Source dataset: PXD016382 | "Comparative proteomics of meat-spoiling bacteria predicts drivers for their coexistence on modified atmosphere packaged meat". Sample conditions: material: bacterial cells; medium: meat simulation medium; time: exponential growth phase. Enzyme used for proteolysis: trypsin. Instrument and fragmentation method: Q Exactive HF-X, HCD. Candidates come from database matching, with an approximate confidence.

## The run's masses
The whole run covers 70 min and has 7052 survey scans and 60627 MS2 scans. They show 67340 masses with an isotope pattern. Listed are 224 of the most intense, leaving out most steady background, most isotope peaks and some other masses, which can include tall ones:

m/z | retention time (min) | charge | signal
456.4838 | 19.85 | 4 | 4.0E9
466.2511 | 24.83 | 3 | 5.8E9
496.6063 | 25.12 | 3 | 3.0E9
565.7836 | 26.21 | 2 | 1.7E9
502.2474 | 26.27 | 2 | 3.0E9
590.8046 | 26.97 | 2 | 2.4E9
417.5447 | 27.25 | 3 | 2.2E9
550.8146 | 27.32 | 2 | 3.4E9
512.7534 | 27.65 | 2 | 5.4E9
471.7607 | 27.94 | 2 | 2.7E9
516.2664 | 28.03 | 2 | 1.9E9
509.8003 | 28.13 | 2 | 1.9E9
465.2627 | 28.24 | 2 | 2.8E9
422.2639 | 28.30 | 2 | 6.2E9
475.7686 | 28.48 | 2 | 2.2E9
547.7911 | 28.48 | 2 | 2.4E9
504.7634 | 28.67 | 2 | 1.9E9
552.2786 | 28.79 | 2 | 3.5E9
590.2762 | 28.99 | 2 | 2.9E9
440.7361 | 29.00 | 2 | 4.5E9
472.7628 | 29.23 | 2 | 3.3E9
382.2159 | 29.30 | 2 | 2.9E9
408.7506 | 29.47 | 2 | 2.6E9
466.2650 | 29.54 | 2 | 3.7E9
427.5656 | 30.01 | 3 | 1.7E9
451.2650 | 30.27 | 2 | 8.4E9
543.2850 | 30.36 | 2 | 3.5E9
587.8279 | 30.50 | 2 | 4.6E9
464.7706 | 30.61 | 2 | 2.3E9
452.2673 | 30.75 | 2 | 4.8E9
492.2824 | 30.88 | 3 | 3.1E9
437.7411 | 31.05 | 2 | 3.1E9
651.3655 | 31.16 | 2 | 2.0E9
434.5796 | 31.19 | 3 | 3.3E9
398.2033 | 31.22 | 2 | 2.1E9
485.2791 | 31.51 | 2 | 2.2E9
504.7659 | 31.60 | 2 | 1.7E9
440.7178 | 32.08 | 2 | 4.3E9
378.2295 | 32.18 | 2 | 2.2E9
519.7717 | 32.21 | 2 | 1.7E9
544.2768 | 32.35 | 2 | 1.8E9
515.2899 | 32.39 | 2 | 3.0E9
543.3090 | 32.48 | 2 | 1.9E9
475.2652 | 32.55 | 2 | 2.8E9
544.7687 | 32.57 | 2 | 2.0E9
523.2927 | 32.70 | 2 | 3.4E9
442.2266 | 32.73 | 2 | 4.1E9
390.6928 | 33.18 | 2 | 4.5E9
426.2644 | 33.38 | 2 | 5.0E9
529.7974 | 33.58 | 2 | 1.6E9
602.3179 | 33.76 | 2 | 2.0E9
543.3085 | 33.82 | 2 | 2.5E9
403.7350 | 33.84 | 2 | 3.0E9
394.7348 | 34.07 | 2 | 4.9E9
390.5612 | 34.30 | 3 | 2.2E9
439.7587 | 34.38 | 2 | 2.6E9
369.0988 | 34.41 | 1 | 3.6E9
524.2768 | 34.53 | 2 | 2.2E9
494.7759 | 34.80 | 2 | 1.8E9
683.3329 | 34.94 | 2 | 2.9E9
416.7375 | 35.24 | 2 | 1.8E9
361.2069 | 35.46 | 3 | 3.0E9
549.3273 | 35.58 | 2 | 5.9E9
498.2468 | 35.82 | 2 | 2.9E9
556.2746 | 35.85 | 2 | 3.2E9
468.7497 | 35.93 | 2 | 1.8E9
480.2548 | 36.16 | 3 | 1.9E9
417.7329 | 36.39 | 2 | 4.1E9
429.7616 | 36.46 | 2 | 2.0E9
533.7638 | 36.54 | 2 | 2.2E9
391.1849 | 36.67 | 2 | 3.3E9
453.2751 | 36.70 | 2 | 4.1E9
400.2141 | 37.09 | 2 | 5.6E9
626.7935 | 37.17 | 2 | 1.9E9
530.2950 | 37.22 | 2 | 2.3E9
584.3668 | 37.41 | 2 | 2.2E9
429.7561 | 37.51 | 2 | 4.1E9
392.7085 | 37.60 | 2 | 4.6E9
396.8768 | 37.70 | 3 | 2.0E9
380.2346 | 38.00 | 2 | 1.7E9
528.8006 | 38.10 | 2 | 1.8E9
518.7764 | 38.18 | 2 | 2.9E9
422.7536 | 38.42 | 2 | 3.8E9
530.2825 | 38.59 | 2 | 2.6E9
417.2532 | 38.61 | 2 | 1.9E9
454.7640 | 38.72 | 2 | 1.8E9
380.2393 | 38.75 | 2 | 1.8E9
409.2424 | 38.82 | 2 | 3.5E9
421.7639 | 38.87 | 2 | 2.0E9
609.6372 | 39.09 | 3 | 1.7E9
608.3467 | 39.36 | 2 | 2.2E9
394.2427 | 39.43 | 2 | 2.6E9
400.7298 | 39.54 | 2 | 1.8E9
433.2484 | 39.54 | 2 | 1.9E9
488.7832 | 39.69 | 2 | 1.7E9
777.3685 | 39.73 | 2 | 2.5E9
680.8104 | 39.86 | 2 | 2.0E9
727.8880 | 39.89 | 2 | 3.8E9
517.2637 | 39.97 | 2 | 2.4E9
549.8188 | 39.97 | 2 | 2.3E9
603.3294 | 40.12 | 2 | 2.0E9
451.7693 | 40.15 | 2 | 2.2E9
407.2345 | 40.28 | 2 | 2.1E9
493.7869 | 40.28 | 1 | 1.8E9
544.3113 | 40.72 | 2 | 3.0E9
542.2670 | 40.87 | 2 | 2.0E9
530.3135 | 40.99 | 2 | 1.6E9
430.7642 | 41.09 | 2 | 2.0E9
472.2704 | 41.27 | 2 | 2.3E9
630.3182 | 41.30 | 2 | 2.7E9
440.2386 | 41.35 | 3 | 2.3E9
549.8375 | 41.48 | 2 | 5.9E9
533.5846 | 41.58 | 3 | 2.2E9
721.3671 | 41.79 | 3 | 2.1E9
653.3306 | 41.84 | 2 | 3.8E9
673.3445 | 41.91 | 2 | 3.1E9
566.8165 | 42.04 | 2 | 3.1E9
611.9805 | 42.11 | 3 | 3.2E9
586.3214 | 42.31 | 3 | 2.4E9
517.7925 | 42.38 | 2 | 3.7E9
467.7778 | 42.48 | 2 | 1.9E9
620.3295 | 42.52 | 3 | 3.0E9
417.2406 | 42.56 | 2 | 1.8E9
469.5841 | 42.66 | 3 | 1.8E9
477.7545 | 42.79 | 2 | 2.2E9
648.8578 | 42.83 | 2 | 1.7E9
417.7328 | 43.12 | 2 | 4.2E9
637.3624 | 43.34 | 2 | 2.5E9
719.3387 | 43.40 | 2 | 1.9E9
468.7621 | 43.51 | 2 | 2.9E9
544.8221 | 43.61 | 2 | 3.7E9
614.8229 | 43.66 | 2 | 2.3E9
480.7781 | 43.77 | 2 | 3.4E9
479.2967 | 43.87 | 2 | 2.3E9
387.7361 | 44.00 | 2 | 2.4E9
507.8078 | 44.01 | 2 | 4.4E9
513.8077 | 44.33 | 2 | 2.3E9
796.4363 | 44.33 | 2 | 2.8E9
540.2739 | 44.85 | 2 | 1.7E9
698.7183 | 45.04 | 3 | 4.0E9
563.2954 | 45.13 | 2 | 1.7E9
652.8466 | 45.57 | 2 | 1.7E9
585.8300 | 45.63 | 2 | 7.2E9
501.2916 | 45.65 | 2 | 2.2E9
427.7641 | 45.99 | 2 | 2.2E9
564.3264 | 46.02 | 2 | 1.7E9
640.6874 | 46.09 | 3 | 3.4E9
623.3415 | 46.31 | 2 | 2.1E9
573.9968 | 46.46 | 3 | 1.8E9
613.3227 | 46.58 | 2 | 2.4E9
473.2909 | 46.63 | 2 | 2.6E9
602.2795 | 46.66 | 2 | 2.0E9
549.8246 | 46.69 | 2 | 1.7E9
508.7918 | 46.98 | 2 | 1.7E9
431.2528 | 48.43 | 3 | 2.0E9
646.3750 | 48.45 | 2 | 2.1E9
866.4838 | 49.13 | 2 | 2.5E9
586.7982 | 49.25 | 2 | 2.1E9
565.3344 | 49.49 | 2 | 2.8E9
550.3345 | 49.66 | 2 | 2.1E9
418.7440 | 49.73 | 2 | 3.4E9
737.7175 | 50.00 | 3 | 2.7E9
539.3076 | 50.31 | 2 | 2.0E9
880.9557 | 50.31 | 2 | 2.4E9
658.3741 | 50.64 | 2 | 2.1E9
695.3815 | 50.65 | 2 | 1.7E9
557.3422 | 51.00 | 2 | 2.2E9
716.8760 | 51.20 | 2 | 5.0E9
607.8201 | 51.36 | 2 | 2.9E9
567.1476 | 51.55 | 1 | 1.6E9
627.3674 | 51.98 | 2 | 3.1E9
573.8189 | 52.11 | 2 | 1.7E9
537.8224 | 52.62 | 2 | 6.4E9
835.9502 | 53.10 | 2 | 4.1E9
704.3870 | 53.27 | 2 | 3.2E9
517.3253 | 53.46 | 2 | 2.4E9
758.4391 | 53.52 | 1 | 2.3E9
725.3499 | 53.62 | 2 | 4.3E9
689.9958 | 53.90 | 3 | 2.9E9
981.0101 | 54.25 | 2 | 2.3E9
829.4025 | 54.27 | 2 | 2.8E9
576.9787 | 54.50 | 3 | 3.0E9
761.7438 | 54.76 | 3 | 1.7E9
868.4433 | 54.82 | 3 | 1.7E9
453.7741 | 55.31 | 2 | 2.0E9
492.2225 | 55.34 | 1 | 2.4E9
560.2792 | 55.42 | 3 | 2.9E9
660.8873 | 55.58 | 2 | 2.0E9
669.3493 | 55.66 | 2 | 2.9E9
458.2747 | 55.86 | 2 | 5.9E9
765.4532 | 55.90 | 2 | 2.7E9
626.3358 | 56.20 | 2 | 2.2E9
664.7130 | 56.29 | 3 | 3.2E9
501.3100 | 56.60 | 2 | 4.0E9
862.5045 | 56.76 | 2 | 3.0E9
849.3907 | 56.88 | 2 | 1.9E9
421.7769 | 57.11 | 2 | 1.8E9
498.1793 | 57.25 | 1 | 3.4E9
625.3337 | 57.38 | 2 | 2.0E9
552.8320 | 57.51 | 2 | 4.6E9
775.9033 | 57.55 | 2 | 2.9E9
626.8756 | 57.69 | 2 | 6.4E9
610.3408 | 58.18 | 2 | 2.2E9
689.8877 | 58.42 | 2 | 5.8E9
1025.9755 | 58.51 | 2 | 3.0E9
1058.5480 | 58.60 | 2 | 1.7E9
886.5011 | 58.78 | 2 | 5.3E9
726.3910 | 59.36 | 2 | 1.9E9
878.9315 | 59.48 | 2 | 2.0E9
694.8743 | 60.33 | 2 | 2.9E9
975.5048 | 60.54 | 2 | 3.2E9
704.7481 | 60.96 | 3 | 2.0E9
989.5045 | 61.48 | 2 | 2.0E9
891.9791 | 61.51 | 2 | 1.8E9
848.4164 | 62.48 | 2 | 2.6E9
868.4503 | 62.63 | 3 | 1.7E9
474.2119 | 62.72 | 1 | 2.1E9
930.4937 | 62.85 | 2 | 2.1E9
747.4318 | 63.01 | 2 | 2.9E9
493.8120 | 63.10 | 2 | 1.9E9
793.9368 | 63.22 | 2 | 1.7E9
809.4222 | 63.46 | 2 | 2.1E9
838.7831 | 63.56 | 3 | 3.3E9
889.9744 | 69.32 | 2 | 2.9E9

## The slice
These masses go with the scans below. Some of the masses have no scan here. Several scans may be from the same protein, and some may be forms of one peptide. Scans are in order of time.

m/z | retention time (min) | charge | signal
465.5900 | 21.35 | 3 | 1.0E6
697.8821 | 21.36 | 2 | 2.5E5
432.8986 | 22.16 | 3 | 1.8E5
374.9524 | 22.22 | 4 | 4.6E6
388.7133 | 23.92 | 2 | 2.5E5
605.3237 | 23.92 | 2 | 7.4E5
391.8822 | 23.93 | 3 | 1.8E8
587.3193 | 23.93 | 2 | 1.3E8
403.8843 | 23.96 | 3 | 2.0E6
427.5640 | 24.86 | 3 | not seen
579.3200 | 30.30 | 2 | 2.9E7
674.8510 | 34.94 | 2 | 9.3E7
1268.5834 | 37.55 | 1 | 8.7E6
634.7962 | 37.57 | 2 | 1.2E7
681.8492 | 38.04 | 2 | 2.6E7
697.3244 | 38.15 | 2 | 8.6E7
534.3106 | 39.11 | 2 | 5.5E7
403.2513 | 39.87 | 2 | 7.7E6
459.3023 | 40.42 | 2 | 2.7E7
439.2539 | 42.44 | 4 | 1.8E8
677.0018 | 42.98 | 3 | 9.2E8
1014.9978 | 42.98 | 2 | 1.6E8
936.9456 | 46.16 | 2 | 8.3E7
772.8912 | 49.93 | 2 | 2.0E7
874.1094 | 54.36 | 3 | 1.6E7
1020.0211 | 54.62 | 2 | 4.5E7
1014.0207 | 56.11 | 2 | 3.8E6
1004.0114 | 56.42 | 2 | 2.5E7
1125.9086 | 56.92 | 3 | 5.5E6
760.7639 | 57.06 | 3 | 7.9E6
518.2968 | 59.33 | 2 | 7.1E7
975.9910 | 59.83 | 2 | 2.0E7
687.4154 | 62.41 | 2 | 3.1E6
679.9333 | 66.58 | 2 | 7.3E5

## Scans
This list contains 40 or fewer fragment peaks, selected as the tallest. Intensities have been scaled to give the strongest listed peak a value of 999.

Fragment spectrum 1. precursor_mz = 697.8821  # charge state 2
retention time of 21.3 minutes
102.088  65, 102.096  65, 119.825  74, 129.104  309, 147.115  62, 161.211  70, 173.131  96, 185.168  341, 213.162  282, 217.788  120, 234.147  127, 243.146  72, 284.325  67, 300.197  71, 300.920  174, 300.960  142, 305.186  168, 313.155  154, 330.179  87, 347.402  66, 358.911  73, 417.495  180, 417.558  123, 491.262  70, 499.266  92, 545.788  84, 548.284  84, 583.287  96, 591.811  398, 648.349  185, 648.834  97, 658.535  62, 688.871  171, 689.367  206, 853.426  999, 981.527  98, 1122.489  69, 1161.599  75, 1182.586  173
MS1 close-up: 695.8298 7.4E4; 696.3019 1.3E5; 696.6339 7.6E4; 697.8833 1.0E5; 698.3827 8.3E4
Annotated peaks:
ion	m/z
y1	147.115
y2	234.147
y3	305.186
y5	499.266
y8	853.426
y9	981.527
y9^2+	491.262
y10^2+	548.284
y11	1182.586
y11^2+	591.811
y12^2+	648.349
b2	213.162
b3	300.197
b10^2+	545.788
b11	1161.599
y1-H2O	129.104
y11-NH3^2+	583.287
a2	185.168
p-H2O^2+	688.871
p-NH3^2+	689.367
NK internal	243.146
SNK internal	330.179
Best candidate: VLSNKPEQGHASK 0.99
From: Large ribosomal subunit protein uL3 (rplC, A0AB35FZU8)

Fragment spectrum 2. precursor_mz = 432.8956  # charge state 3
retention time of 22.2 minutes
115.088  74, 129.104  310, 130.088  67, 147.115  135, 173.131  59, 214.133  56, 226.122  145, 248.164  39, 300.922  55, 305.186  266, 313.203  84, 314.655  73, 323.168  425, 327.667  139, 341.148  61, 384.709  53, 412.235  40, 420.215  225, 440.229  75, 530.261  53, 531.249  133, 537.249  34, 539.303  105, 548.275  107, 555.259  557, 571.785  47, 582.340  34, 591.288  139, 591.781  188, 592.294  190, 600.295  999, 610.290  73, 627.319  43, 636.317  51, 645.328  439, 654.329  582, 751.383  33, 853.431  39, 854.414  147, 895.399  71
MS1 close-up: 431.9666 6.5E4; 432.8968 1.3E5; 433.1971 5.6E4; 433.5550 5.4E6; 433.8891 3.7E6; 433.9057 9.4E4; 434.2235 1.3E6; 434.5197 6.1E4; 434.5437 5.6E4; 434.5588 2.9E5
Relative to scan 1, this peptide measures about 98.08 Da lighter. The peaks in common include scan 1's y1, y3 and y8.
Annotated peaks:
ion	m/z
y1	147.115
y3	305.186
y6	627.319
y8	853.431
y11^2+	592.294
y1-H2O	129.104
y1-NH3	130.088
y6-NH3	610.290
a2	173.131
Best candidate: LSN(+0.98)KPEQGHASK 0.65; alternatively LSNKPEQ(+0.98)GHASK 0.10; alternatively another sequence or form 0.25
Too few site-determining ions to place the modification firmly.
From: Large ribosomal subunit protein uL3 (rplC, A0AB35FZU8), if the peptide is right

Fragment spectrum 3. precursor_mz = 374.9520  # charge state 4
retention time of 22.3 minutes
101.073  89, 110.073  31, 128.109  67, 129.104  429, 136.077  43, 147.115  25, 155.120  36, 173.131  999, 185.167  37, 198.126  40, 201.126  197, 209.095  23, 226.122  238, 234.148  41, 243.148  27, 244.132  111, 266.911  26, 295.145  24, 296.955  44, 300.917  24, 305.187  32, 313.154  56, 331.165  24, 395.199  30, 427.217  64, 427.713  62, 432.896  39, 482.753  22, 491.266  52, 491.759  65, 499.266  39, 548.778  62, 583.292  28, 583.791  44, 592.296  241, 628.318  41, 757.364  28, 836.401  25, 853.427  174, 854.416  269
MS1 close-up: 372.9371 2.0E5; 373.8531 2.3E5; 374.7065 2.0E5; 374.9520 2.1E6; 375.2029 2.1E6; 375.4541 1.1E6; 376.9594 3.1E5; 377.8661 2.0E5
Against scan 1, the neutral mass is about 102.03 Da heavier. Recurring here: that scan's y1, y2, y3 and y5.
Annotated peaks:
ion	m/z
y1	147.115
y2	234.148
y3	305.187
y5	499.266
y6	628.318
y7	757.364
y8	854.416
y8^2+	427.713
y9^2+	491.759
y10^2+	548.778
y11^2+	592.296
y11^3+	395.199
y12^3+	432.896
b2	201.126
y1-H2O	129.104
y8-H2O	836.401
y9-H2O^2+	482.753
y11-H2O^2+	583.292
y11-NH3^2+	583.791
a2	173.131
NK internal	243.148
immonium H	110.073
Best candidate: TVLSNKPEQ(+0.98)GHASK 0.70; alternatively TVLSN(+0.98)KPEQGHASK 0.25
Too few site-determining ions to place the modification firmly.
From: Large ribosomal subunit protein uL3 (rplC, A0AB35FZU8)

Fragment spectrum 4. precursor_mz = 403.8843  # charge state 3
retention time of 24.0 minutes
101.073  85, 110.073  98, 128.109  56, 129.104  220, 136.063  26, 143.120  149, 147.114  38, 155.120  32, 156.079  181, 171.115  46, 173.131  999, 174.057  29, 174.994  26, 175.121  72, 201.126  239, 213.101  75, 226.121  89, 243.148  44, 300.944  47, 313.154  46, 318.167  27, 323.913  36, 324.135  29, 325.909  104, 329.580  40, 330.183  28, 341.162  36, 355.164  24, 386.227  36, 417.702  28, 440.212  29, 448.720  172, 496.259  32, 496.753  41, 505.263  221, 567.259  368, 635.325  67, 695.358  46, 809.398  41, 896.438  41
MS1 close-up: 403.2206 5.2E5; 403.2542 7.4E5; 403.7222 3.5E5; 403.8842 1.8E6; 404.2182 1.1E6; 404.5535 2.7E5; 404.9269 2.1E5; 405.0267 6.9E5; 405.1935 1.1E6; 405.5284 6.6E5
Annotated peaks:
ion	m/z
y1	156.079
y2	213.101
y3	341.162
y5	567.259
y6	695.358
y7	809.398
y8	896.438
y8^2+	448.720
y9^2+	505.263
b2	201.126
y3-NH3	324.135
y8-NH3^2+	440.212
y9-H2O^2+	496.259
y9-NH3^2+	496.753
a2	173.131
NK internal	243.148
SNK internal	330.183
PEQ internal	355.164
immonium Q	101.073
immonium H	110.073
Best candidate: TVLSNKPEQGH 0.99
From: Large ribosomal subunit protein uL3 (rplC, A0AB35FZU8)

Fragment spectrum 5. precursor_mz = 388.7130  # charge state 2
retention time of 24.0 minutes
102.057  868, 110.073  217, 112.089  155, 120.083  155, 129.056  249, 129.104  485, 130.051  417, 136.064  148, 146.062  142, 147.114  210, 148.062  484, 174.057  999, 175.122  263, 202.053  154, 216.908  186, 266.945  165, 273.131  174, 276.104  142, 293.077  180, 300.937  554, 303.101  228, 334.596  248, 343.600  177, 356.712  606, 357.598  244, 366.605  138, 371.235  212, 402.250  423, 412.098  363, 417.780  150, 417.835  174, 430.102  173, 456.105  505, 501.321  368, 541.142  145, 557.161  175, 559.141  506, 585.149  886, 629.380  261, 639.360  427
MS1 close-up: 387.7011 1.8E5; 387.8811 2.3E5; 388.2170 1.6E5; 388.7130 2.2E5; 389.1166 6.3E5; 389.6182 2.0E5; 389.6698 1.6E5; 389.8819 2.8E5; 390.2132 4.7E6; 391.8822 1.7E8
Annotated peaks:
ion	m/z
y1	175.122
y3	402.250
y4	501.321
y6	629.380
b3	276.104
p-CH4SO^2+	356.712
immonium R-NH3	112.089
Best candidate: M(+15.99)GAVINR 0.65; alternatively another sequence or form 0.35
From: Large ribosomal subunit protein uL3 (rplC, A0AB35FZU8), if the peptide is right

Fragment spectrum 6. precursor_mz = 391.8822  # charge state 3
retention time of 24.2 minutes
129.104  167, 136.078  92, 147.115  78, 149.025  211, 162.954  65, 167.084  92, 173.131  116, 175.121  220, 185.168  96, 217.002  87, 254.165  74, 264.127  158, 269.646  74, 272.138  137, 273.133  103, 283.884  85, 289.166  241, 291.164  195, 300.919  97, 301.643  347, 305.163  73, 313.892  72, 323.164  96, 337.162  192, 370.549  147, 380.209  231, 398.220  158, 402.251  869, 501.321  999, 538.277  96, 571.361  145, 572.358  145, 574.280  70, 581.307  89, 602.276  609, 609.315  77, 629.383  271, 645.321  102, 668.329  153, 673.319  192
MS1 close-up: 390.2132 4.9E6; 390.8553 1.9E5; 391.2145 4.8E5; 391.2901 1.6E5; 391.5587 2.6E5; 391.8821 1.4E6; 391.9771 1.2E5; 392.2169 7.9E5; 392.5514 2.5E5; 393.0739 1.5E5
Annotated peaks:
ion	m/z
y1	175.121
y2	289.166
y3	402.251
y4	501.321
y5	572.358
y6	629.383
b2	254.165
b4	398.220
b5^2+	273.133
b6	602.276
b6^2+	301.643
b7	673.319
b7^2+	337.162
y2-NH3	272.138
b4-H2O	380.209
b5-H2O^2+	264.127
b6-CH4SO	538.277
b7-CH4SO	609.315
a6	574.280
a7	645.321
p-CH4SO^3+	370.549
Best candidate: RPGSM(+15.99)GAVINR 0.99
From: Large ribosomal subunit protein uL3 (rplC, A0AB35FZU8)

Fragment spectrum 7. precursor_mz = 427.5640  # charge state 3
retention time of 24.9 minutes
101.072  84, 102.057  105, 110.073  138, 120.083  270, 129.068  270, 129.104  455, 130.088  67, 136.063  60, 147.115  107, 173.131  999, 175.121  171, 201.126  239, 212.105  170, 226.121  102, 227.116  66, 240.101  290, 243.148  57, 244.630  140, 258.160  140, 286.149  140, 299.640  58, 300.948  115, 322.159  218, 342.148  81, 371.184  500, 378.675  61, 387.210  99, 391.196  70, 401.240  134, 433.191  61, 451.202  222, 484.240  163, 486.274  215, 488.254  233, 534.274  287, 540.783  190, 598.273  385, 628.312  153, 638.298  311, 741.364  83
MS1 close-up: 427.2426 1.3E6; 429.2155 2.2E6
Against scan 4, the neutral mass is about 71.04 Da heavier. Shared peaks include scan 4's b2. Moved by the same mass, divided by the ion's charge: scan 4's y1 to 227.116 (y2 here), y5 to 638.298 (y6 here), y8^2+ to 484.240 (y9^2+ here), y9^2+ to 540.783 (y10^2+ here).
Annotated peaks:
ion	m/z
y2	227.116
y6	638.298
y9^2+	484.240
y10^2+	540.783
b2	201.126
a2	173.131
immonium Q	101.072
immonium E	102.057
immonium H	110.073
Best candidate: TVLSNKPEQGHA 0.85; alternatively another sequence or form 0.15
From: Large ribosomal subunit protein uL3 (rplC, A0AB35FZU8)

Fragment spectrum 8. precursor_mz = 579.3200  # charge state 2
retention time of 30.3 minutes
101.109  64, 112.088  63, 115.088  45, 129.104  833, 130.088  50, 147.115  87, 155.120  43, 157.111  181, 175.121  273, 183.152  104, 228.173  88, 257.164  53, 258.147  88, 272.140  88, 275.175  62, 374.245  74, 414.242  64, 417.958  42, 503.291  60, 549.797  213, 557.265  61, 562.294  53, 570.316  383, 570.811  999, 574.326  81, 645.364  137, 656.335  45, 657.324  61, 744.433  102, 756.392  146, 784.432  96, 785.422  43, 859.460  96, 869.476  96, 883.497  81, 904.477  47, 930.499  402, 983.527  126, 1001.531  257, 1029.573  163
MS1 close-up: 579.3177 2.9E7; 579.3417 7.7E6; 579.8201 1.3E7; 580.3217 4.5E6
Annotated peaks:
ion	m/z
y1	175.121
y9	904.477
y10	1001.531
b7	657.324
b8	756.392
b9	869.476
b10	983.527
y1-H2O	157.111
y2-NH3	272.140
p-H2O^2+	570.316
p-NH3^2+	570.811
immonium R-NH3	112.088
Best candidate: RPGSMGAVINR 0.99
From: Large ribosomal subunit protein uL3 (rplC, A0AB35FZU8)
Looks chimeric with: KVADVAAEVQK/2 at m/z 579.34, with y1 147.115, b2 228.173, y2 275.175, y3 374.245, b4 414.242, y4 503.291, y5 574.326, y6 645.364, y7 744.433, b8 784.432, y8 859.460, b9 883.497, y9 930.499, y10 1029.573

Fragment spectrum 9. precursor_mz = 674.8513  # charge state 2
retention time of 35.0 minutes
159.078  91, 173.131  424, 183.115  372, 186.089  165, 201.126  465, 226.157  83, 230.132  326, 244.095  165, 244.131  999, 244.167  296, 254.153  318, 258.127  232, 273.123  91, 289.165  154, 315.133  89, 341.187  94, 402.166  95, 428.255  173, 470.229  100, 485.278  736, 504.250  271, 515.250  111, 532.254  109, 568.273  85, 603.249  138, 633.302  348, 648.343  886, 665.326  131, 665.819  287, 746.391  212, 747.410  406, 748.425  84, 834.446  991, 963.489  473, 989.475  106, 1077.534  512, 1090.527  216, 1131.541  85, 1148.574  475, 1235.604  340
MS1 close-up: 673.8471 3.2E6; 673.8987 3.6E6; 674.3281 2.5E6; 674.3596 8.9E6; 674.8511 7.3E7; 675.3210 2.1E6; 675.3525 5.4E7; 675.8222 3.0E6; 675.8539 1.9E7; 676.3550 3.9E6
Annotated peaks:
ion	m/z
y2	244.167
y4	428.255
y5	485.278
y6	648.343
y7	747.410
y8	834.446
y9	963.489
y10	1077.534
y11	1148.574
y12	1235.604
b2	201.126
b5	515.250
y2-H2O	226.157
y11-NH3	1131.541
b2-H2O	183.115
b3-H2O	254.153
a2	173.131
SA internal	159.078
AN internal	186.089
NE internal	244.095
SAN internal	273.123
ANE internal	315.133
SANE internal	402.166
Best candidate: LSANESVYGPSPK 0.99
From: Histidinol-phosphate aminotransferase (hisC, A0AB35FY59)

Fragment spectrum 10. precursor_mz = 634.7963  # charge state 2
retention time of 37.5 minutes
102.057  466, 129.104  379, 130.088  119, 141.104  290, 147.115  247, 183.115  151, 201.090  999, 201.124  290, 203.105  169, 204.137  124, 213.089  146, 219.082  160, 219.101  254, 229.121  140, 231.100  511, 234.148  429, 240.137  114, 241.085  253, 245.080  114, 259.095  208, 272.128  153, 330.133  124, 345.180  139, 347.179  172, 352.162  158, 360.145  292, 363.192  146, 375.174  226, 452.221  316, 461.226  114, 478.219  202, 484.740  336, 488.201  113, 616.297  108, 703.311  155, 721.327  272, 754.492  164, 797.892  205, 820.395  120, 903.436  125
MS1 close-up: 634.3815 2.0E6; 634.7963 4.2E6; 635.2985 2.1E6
Annotated peaks:
ion	m/z
y2	219.101
b2	219.082
b4	375.174
b8	721.327
b9	820.395
y2-H2O	201.090
y3-H2O	330.133
b8-H2O	703.311
b10-H2O	903.436
a4	347.179
GVST internal	345.180
TEE internal	360.145
immonium E	102.057
Best candidate: M(+15.99)AGVSTSAVTEEA 0.90
From: Large ribosomal subunit protein uL3 (rplC, A0AB35FZU8)

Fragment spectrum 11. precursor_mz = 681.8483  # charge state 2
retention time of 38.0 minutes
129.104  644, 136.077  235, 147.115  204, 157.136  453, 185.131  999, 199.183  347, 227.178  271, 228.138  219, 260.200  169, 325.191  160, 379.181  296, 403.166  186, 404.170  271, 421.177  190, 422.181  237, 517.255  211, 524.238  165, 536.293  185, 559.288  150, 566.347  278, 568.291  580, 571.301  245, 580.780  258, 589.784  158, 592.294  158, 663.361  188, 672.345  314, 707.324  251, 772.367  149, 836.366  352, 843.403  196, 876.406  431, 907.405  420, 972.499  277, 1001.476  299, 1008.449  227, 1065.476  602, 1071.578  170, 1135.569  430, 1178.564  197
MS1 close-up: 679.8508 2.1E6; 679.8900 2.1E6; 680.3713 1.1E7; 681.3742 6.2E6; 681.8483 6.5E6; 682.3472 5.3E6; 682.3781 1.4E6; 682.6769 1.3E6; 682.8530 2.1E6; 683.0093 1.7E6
Annotated peaks:
ion	m/z
y3	379.181
y5	592.294
y6	707.324
y7	836.366
y8	907.405
y9	1008.449
y10	1065.476
y11	1178.564
y11^2+	589.784
b2	185.131
y7-CH4SO	772.367
y8-CH4SO	843.403
y10-CH4SO	1001.476
y10-H2O^2+	524.238
y11-H2O^2+	580.780
a2	157.136
Best candidate: IALGTAEDNVGM(+15.99)R 0.99
From: Histidinol-phosphate aminotransferase (hisC, A0AB35FY59)

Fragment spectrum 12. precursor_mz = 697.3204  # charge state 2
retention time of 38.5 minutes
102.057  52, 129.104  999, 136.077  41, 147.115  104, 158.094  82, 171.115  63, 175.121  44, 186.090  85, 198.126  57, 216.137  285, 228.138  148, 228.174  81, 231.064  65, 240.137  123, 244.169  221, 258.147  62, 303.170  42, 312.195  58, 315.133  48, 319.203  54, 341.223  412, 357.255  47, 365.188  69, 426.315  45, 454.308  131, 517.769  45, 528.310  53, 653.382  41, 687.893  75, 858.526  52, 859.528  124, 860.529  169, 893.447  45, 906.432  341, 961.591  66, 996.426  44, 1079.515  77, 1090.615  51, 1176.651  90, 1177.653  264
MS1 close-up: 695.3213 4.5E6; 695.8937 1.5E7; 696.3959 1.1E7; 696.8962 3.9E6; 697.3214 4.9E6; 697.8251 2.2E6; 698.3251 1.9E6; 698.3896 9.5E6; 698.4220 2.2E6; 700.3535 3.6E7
Annotated peaks:
ion	m/z
y1	147.115
y8	893.447
y10	1079.515
b2	186.090
b3	315.133
y1-H2O	129.104
a2	158.094
immonium E	102.057
Best candidate: NAEGEFNAGDEIK 0.90
From: Large ribosomal subunit protein uL3 (rplC, A0AB35FZU8)

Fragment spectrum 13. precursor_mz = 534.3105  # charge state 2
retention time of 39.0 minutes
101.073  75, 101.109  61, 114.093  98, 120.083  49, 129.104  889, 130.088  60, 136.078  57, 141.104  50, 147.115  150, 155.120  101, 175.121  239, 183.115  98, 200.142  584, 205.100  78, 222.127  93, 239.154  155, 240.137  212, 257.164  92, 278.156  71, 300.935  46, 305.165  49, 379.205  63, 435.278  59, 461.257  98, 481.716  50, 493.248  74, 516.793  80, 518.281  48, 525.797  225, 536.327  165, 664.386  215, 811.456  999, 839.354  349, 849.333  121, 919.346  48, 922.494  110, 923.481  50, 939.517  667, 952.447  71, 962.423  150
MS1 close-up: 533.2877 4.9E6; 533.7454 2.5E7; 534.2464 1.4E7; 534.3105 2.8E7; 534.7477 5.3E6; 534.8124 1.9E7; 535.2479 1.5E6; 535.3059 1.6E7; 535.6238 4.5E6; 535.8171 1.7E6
Annotated peaks:
ion	m/z
y1	175.121
y3	435.278
y4	536.327
y5	664.386
y6	811.456
y7	939.517
b2	257.164
y7-NH3	922.494
y7-H2O^2+	461.257
b2-H2O	239.154
b2-NH3	240.137
a1	101.109
p-NH3^2+	525.797
immonium Q	101.073
immonium F	120.083
Best candidate: KQFQTFLR 0.99
From: Histidinol-phosphate aminotransferase (hisC, A0AB35FY59)

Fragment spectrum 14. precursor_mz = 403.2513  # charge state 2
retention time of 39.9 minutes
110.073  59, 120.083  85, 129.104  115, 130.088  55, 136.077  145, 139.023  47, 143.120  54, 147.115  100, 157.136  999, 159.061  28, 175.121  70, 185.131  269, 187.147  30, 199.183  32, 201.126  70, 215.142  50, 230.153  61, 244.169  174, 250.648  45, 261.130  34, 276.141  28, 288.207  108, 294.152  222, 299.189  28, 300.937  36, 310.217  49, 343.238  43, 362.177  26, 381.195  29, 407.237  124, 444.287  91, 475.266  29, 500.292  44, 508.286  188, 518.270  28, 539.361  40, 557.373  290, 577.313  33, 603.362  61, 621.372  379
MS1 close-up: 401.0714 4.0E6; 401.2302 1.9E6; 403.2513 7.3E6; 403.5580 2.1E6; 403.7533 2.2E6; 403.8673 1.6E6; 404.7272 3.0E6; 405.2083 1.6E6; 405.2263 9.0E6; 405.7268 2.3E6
Annotated peaks:
ion	m/z
y1	147.115
y2	294.152
y3	407.237
y4	508.286
y5	621.372
b2	185.131
y1-H2O	129.104
y1-NH3	130.088
y2-CH4SO	230.153
y2-H2O	276.141
y3-CH4SO	343.238
y4-CH4SO	444.287
y5-CH4SO	557.373
y5-H2O	603.362
a2	157.136
LT-CO internal	187.147
LT internal	215.142
IM(+15.99) internal	261.130
TIM(+15.99) internal	362.177
LTIM(+15.99) internal	475.266
Best candidate: AILTIM(+15.99)K 0.99
From: Histidinol-phosphate aminotransferase (hisC, A0AB35FY59)

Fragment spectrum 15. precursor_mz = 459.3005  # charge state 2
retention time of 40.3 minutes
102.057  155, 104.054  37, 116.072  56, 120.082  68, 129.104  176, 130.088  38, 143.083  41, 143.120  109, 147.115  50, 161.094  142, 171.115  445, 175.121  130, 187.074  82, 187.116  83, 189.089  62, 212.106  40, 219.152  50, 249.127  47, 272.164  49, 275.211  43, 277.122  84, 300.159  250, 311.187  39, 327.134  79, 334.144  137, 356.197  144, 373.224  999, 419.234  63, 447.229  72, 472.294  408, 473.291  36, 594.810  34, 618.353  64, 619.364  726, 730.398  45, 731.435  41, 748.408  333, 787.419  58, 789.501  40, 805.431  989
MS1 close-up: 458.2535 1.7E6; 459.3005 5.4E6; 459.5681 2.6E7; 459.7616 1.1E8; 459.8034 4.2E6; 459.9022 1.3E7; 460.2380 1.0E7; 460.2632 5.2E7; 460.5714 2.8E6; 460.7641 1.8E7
Annotated peaks:
ion	m/z
y1	147.115
y7	789.501
y1-NH3	130.088
y3-H2O	373.224
immonium M	104.054
Best candidate: KAILTIMK 0.90
From: Histidinol-phosphate aminotransferase (hisC, A0AB35FY59)

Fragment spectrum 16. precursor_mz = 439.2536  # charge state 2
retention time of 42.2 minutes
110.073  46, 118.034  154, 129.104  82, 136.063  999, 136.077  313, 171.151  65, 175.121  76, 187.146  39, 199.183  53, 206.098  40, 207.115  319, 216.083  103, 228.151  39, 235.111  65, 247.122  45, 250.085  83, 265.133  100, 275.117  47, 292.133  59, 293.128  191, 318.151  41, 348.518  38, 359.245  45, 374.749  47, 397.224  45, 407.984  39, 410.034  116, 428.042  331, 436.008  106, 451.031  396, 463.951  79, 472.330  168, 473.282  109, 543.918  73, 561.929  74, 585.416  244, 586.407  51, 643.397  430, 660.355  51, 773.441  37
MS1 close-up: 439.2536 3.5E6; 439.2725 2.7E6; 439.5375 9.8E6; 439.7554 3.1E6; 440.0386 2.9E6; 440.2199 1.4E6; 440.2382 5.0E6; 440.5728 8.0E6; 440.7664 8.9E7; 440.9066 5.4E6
Annotated peaks:
ion	m/z
y1	175.121
y6	643.397
b2	235.111
b3	292.133
a2	207.115
immonium Y	136.077
Best candidate: AYGLANLR 0.95
From: Histidinol-phosphate aminotransferase (hisC, A0AB35FY59)

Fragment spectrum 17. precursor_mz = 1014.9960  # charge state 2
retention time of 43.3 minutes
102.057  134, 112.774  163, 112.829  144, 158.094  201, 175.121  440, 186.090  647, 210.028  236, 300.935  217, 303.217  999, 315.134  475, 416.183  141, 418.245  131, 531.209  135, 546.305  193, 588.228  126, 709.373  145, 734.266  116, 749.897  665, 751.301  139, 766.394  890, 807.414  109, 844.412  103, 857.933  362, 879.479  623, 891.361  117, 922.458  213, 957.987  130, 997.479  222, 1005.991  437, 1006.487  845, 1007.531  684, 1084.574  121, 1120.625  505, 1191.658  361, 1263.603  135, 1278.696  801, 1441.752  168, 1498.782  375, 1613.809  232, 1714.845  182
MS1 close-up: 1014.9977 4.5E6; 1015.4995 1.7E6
Annotated peaks:
ion	m/z
y1	175.121
y2	303.217
y3	418.245
y4	546.305
y5	709.373
y6	766.394
y7	879.479
y8	1007.531
y9	1120.625
y10	1191.658
y11	1278.696
y12	1441.752
y13	1498.782
y13^2+	749.897
y14	1613.809
y14^2+	807.414
y15	1714.845
y15^2+	857.933
y16^2+	922.458
b2	186.090
b3	315.134
b4	416.183
b5	531.209
b6	588.228
b7	751.301
b12	1263.603
b7-NH3	734.266
b9-H2O	891.361
a2	158.094
p-H2O^2+	1005.991
p-NH3^2+	1006.487
immonium E	102.057
Best candidate: NAETDGYSALQLGYQDKR 0.99
From: Large ribosomal subunit protein uL3 (rplC, A0AB35FZU8)

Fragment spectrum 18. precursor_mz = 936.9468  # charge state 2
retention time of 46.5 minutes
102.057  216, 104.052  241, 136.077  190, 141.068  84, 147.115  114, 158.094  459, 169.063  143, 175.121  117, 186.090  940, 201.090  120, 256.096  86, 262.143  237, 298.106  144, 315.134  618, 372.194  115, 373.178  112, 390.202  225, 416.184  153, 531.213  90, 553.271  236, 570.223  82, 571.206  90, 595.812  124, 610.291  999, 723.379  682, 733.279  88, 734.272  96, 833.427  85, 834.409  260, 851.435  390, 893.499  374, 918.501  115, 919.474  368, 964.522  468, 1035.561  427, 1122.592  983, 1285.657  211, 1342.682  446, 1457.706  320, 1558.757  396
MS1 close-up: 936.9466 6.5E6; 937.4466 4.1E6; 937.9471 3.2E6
Relative to scan 17, this peptide measures about 156.10 Da lighter. The peaks in common include scan 17's b2, b3, b4 and b5. Shifted by that mass: scan 17's y2 to 147.115 (y1 here), y3 to 262.143 (y2 here), y4 to 390.202 (y3 here), y5 to 553.271 (y4 here), y6 to 610.291 (y5 here).
Annotated peaks:
ion	m/z
y1	147.115
y2	262.143
y3	390.202
y4	553.271
y5	610.291
y6	723.379
y7	851.435
y8	964.522
y9	1035.561
y10	1122.592
y11	1285.657
y12	1342.682
y13	1457.706
y14	1558.757
b2	186.090
b3	315.134
b4	416.184
b5	531.213
y3-H2O	372.194
y3-NH3	373.178
y7-H2O	833.427
y7-NH3	834.409
b2-NH3	169.063
b3-NH3	298.106
b6-H2O	570.223
b6-NH3	571.206
b7-NH3	734.272
a2	158.094
AE internal	201.090
immonium E	102.057
immonium Y	136.077
Best candidate: NAETDGYSALQLGYQDK 0.99
From: Large ribosomal subunit protein uL3 (rplC, A0AB35FZU8)

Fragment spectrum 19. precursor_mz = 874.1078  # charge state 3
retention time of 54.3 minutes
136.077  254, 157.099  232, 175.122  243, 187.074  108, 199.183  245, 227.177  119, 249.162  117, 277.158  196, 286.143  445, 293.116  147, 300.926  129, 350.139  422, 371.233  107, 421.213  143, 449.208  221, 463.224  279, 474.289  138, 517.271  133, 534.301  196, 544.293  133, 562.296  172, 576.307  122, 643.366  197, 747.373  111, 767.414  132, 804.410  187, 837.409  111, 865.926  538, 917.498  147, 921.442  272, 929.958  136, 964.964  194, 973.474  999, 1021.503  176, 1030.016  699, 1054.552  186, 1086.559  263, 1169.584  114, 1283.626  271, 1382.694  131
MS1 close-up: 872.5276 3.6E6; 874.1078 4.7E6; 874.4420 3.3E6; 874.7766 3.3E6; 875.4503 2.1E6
Annotated peaks:
ion	m/z
y1	175.122
y3	474.289
y6	804.410
y7	917.498
y8	1054.552
y9	1169.584
y10	1283.626
y11	1382.694
y13^2+	837.409
y14^2+	865.926
y15^2+	929.958
y16^2+	973.474
y17^2+	1030.016
y18^2+	1086.559
b2	157.099
b3	286.143
b4	449.208
b5	562.296
y12-NH3^2+	747.373
y15-NH3^2+	921.442
y16-NH3^2+	964.964
y17-NH3^2+	1021.503
a4	421.213
a5	534.301
GE internal	187.074
LL-CO internal	199.183
LL internal	227.177
YL-CO internal	249.162
YL internal	277.158
EY internal	293.116
GEY internal	350.139
GEYL internal	463.224
immonium Y	136.077
Best candidate: VGEYLLSQGYQVNDHLNSEWIR 0.99
From: Histidinol-phosphate aminotransferase (hisC, A0AB35FY59)

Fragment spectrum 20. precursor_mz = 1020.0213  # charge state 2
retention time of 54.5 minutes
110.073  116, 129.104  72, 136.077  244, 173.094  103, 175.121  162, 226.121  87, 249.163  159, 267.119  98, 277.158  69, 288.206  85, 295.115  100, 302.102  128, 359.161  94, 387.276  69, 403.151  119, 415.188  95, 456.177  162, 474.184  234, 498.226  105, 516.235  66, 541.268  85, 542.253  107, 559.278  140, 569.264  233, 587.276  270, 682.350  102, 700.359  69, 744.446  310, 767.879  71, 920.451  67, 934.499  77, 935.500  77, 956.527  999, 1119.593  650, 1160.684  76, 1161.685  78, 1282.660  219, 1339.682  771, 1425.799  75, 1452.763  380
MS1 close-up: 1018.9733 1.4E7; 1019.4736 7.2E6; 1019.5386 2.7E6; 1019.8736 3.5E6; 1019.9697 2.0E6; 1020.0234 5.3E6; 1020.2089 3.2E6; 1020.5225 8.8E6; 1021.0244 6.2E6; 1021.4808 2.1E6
Annotated peaks:
ion	m/z
y1	175.121
y2	288.206
y3	387.276
y7	744.446
y9	956.527
y10	1119.593
y11	1282.660
y12	1339.682
y13	1452.763
b2	173.094
b4	359.161
b5	474.184
b6	587.276
b7	700.359
b9	920.451
b3-H2O	226.121
b5-H2O	456.177
b6-H2O	569.264
b7-H2O	682.350
a6	559.278
ADD internal	302.102
TADD internal	403.151
ADDI internal	415.188
immonium Y	136.077
Best candidate: ATADDILGYYPDGQATVLR 0.99
From: Histidinol-phosphate aminotransferase (hisC, A0AB35FY59)

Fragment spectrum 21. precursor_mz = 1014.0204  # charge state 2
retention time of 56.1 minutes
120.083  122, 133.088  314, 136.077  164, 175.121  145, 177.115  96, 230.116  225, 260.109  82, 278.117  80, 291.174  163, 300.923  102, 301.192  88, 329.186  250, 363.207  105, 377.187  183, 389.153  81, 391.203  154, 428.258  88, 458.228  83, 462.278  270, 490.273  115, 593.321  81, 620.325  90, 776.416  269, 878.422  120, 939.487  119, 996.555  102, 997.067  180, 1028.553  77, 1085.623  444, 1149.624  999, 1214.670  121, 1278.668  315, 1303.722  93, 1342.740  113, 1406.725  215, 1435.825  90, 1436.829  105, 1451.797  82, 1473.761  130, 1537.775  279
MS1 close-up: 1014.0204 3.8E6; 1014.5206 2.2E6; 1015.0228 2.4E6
Annotated peaks:
ion	m/z
y1	175.121
y5	620.325
y7	776.416
y8	939.487
y10	1149.624
y11	1278.668
y12	1406.725
y13	1537.775
b4	377.187
b5	490.273
b8	878.422
y10-CH4SO	1085.623
y11-CH4SO	1214.670
a5	462.278
MQ internal	260.109
GYG internal	278.117
MQE internal	389.153
GYGI internal	391.203
immonium Y	136.077
Best candidate: VGYGIMQEPLYGVM(+15.99)QAVR 0.99
From: Histidinol-phosphate aminotransferase (hisC, A0AB35FY59)

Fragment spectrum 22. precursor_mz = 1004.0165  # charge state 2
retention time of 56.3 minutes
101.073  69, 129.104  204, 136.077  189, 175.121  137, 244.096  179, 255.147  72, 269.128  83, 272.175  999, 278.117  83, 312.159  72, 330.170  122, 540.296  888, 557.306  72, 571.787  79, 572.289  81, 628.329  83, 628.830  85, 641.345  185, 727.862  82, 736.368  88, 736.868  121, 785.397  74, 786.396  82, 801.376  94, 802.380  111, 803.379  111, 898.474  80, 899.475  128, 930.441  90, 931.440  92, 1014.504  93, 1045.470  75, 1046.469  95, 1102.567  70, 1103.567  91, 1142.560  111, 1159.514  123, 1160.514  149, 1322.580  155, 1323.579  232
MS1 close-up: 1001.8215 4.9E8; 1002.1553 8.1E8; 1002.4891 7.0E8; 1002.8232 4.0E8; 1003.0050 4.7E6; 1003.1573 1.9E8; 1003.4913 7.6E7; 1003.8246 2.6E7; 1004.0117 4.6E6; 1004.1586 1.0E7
Annotated peaks:
ion	m/z
y10	1102.567
y1-H2O	129.104
y14-NH3^2+	785.397
y10 iso1	1103.567
Best candidate: TSMVWLANPNNPTGVFEK with an M+2 precursor 0.60; alternatively ENVVTEREANLM(+15.99)MVSLR 0.10; alternatively another sequence or form 0.30
The fragments do not clearly separate these candidates.
From: Histidinol-phosphate aminotransferase (hisC, A0AB35FY59), if the peptide is right

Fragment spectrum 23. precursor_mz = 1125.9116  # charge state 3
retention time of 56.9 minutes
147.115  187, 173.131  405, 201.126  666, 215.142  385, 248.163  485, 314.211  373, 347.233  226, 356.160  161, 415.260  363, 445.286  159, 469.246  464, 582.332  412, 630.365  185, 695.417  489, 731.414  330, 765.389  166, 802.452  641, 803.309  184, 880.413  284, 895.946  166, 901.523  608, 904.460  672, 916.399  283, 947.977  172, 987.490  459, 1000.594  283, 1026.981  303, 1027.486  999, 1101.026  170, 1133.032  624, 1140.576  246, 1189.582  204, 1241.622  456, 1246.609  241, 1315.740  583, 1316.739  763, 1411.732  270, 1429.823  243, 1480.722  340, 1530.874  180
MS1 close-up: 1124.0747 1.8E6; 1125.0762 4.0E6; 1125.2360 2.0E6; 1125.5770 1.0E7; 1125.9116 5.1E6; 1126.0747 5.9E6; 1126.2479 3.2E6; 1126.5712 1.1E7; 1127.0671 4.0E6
Annotated peaks:
ion	m/z
y1	147.115
y2	248.163
y10	1140.576
y18^2+	1026.981
y20^2+	1133.032
b2	201.126
b3	314.211
b4	415.260
y20-CH4SO^2+	1101.026
a2	173.131
PGSN internal	356.160
PGSNI internal	469.246
PGSNII internal	582.332
y18^2+ iso1	1027.486
Best candidate: TVLTPGSNIIIPDPTFGEYAM(+15.99)HAQIEQADTK with an M+2 precursor 0.70; alternatively TVLTPGSN(+0.98)IIIPDPTFGEYAM(+15.99)HAQIEQADTK with an M+1 precursor 0.20
Either deamidation, or the instrument picked a heavier isotope.
From: Histidinol-phosphate aminotransferase (hisC, A0AB35FY59)

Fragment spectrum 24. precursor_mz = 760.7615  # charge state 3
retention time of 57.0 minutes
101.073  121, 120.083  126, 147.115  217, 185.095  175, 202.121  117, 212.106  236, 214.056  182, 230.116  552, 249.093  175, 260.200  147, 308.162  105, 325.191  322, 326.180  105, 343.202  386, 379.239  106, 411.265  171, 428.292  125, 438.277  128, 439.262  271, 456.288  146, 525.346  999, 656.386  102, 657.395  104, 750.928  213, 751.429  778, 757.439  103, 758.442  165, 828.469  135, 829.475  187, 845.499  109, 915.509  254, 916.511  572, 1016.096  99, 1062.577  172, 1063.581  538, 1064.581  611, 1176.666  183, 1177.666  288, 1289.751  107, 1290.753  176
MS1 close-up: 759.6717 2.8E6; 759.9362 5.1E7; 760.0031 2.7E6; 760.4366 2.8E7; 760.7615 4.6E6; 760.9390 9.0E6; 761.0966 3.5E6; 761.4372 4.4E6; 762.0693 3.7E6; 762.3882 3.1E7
Annotated peaks:
ion	m/z
y1	147.115
y2	260.200
y18^2+	1016.096
b2	249.093
b2-CH4SO	185.095
immonium Q	101.073
Best candidate: TM(+15.99)QNVAIVHVDVENNLLLLK with an M+1 precursor 0.55; alternatively another sequence or form 0.45
From: Large ribosomal subunit protein uL3 (rplC, A0AB35FZU8), if the peptide is right

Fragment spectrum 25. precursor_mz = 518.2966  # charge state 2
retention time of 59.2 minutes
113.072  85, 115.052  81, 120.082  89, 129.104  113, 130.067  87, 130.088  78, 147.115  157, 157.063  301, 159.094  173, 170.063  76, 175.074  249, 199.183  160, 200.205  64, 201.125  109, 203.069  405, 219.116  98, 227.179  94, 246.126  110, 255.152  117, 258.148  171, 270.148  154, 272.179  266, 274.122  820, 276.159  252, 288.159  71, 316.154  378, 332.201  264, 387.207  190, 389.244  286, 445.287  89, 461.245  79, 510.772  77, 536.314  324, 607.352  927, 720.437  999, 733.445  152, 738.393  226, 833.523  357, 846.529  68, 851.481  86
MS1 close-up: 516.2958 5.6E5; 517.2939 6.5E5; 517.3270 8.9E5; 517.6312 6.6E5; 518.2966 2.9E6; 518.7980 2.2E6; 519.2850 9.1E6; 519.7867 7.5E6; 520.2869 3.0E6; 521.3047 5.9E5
Annotated peaks:
ion	m/z
y1	147.115
y2	276.159
y3	389.244
y4	536.314
y5	607.352
y6	720.437
y7	833.523
b2	203.069
b3	316.154
y1-H2O	129.104
y1-NH3	130.088
y2-H2O	258.148
a2	175.074
a3	288.159
IL-CO internal	199.183
AF internal	219.116
IL internal	227.179
LAF internal	332.201
ILAF internal	445.287
AFLE internal	461.245
immonium F	120.082
Best candidate: SDILAFLEK 0.99
From: Histidinol-phosphate aminotransferase (hisC, A0AB35FY59)

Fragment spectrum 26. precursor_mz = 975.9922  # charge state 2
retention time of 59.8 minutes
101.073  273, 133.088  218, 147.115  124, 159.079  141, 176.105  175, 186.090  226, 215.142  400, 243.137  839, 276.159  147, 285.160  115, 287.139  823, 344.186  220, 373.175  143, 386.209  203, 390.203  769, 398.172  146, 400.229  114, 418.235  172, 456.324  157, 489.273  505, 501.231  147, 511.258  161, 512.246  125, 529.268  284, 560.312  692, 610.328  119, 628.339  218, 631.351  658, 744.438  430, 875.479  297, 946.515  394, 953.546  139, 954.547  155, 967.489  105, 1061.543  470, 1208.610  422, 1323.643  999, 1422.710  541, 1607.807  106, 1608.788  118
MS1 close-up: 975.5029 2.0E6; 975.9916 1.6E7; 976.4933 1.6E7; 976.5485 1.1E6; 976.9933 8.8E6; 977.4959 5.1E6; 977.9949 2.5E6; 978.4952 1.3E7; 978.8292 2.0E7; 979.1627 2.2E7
Annotated peaks:
ion	m/z
y1	147.115
y2	276.159
y3	390.203
y4	489.273
y5	560.312
y6	631.351
y7	744.438
y8	875.479
y9	946.515
y10	1061.543
y11	1208.610
y12	1323.643
y13	1422.710
y15	1607.807
b2	243.137
b3	344.186
b5	529.268
b6	628.339
y3-NH3	373.175
b5-H2O	511.258
b5-NH3	512.246
b6-H2O	610.328
a2	215.142
TG internal	159.079
GQ internal	186.090
GQV internal	285.160
TGQ internal	287.139
TGQV internal	386.209
immonium Q	101.073
Best candidate: LETGQVDFDAMLAAVNEK 0.99
From: Histidinol-phosphate aminotransferase (hisC, A0AB35FY59)

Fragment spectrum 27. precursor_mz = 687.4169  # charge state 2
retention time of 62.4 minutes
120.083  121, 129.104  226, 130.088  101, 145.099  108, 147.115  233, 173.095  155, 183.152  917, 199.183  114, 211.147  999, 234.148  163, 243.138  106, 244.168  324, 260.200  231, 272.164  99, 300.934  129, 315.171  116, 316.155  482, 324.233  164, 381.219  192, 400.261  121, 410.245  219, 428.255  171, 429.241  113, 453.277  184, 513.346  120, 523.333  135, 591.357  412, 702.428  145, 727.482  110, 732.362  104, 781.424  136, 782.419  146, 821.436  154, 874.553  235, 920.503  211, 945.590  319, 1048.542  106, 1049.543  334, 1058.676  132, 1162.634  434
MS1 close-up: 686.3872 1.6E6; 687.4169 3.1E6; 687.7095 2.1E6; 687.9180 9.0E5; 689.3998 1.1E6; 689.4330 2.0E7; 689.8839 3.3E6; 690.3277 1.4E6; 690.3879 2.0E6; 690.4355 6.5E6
Against scan 25, this peptide measures about 338.24 Da heavier. Recurring here: scan 25's b3 and y1. Shifted by that mass: that scan's y3 to 727.482 (y6 here), y4 to 874.553 (y7 here), y5 to 945.590 (y8 here), y6 to 1058.676 (y9 here).
Annotated peaks:
ion	m/z
y1	147.115
y2	244.168
y6	727.482
y7	874.553
y8	945.590
y9	1058.676
b3	316.155
b4	429.241
y1-H2O	129.104
y1-NH3	130.088
immonium F	120.083
Best candidate: SDILAFLEKLPK 0.99
From: Histidinol-phosphate aminotransferase (hisC, A0AB35FY59)

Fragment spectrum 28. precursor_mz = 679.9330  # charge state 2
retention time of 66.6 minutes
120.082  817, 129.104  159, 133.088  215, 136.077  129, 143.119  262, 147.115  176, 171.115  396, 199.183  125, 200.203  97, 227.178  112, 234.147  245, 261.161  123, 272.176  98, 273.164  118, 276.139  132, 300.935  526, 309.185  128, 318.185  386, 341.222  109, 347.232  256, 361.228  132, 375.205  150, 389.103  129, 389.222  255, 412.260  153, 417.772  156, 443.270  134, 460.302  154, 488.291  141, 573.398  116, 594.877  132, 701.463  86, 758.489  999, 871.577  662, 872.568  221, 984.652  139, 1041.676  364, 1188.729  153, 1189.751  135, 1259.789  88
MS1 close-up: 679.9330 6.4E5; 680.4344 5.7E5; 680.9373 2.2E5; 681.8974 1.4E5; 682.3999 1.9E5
Annotated peaks:
ion	m/z
y1	147.115
y2	234.147
y3	347.232
y5	573.398
y6	701.463
y7	758.489
y8	871.577
y9	984.652
y10	1041.676
y11	1188.729
y11^2+	594.877
y12	1259.789
b2	171.115
b3	318.185
b4	375.205
b5	488.291
y1-H2O	129.104
a2	143.119
LL-CO internal	199.183
LL internal	227.178
AFG internal	276.139
GLLG internal	341.222
AFGL internal	389.222
LLGQ internal	412.260
immonium F	120.082
Best candidate: VAFGLLGQLILSK 0.99
From: Glycerol dehydrogenase (KII88_09300, A0AB35G1Z4)

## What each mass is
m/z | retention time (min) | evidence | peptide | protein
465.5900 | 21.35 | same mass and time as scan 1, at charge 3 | VLSNKPEQGHASK | rplC
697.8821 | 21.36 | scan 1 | VLSNKPEQGHASK | rplC
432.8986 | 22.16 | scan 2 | LSN(+0.98)KPEQGHASK (uncertain) | rplC, if the peptide is right
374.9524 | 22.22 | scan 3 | TVLSNKPEQ(+0.98)GHASK (site uncertain) | rplC
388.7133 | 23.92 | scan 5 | M(+15.99)GAVINR (uncertain) | rplC, if the peptide is right
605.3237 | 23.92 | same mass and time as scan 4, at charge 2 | TVLSNKPEQGH | rplC
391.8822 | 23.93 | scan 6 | RPGSM(+15.99)GAVINR | rplC
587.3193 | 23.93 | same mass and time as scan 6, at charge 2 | RPGSM(+15.99)GAVINR | rplC
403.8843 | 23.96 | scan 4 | TVLSNKPEQGH | rplC
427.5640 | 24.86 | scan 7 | TVLSNKPEQGHA | rplC
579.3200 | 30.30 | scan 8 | RPGSMGAVINR | rplC
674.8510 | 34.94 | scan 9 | LSANESVYGPSPK | hisC
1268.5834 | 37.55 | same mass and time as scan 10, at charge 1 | M(+15.99)AGVSTSAVTEEA | rplC
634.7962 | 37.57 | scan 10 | M(+15.99)AGVSTSAVTEEA | rplC
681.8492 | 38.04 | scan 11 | IALGTAEDNVGM(+15.99)R | hisC
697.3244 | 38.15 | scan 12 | NAEGEFNAGDEIK | rplC
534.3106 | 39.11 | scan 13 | KQFQTFLR | hisC
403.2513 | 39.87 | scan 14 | AILTIM(+15.99)K | hisC
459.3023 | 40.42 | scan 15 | KAILTIMK | hisC
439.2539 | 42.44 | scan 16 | AYGLANLR | hisC
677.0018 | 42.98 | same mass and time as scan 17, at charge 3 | NAETDGYSALQLGYQDKR | rplC
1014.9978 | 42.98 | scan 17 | NAETDGYSALQLGYQDKR | rplC
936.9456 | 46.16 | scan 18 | NAETDGYSALQLGYQDK | rplC
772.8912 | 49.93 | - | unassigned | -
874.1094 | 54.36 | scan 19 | VGEYLLSQGYQVNDHLNSEWIR | hisC
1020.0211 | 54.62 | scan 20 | ATADDILGYYPDGQATVLR | hisC
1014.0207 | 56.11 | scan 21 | VGYGIMQEPLYGVM(+15.99)QAVR | hisC
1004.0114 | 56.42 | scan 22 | TSMVWLANPNNPTGVFEK with an M+2 precursor (uncertain) | hisC, if the peptide is right
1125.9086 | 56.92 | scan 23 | TVLTPGSNIIIPDPTFGEYAM(+15.99)HAQIEQADTK with an M+2 precursor (uncertain) | hisC
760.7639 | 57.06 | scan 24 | TM(+15.99)QNVAIVHVDVENNLLLLK with an M+1 precursor (uncertain) | rplC, if the peptide is right
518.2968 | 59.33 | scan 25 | SDILAFLEK | hisC
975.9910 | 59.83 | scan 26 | LETGQVDFDAMLAAVNEK | hisC
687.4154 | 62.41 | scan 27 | SDILAFLEKLPK | hisC
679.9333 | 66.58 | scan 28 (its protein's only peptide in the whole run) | VAFGLLGQLILSK | Glycerol dehydrogenase (A0AB35G1Z4) (rests on one peptide)

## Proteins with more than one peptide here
- Scans 1, 3, 4, 6, 7, 8, 10, 12, 17 and 18: 9 peptides of Large ribosomal subunit protein uL3 (rplC, A0AB35FZU8). These scans cover residues 40-71, 85-97, 141-151 and 215-227 of its 227 residues. Scans 2, 5 and 24 may belong here too.
- Scans 9, 11, 13, 14, 15, 16, 19, 20, 21, 23, 25, 26 and 27: 13 peptides of Histidinol-phosphate aminotransferase (hisC, A0AB35FY59). These scans cover residues 32-44, 51-69, 99-129, 135-152, 172-183, 223-248, 283-290 and 314-356 of its 356 residues. Scan 22 may belong here too.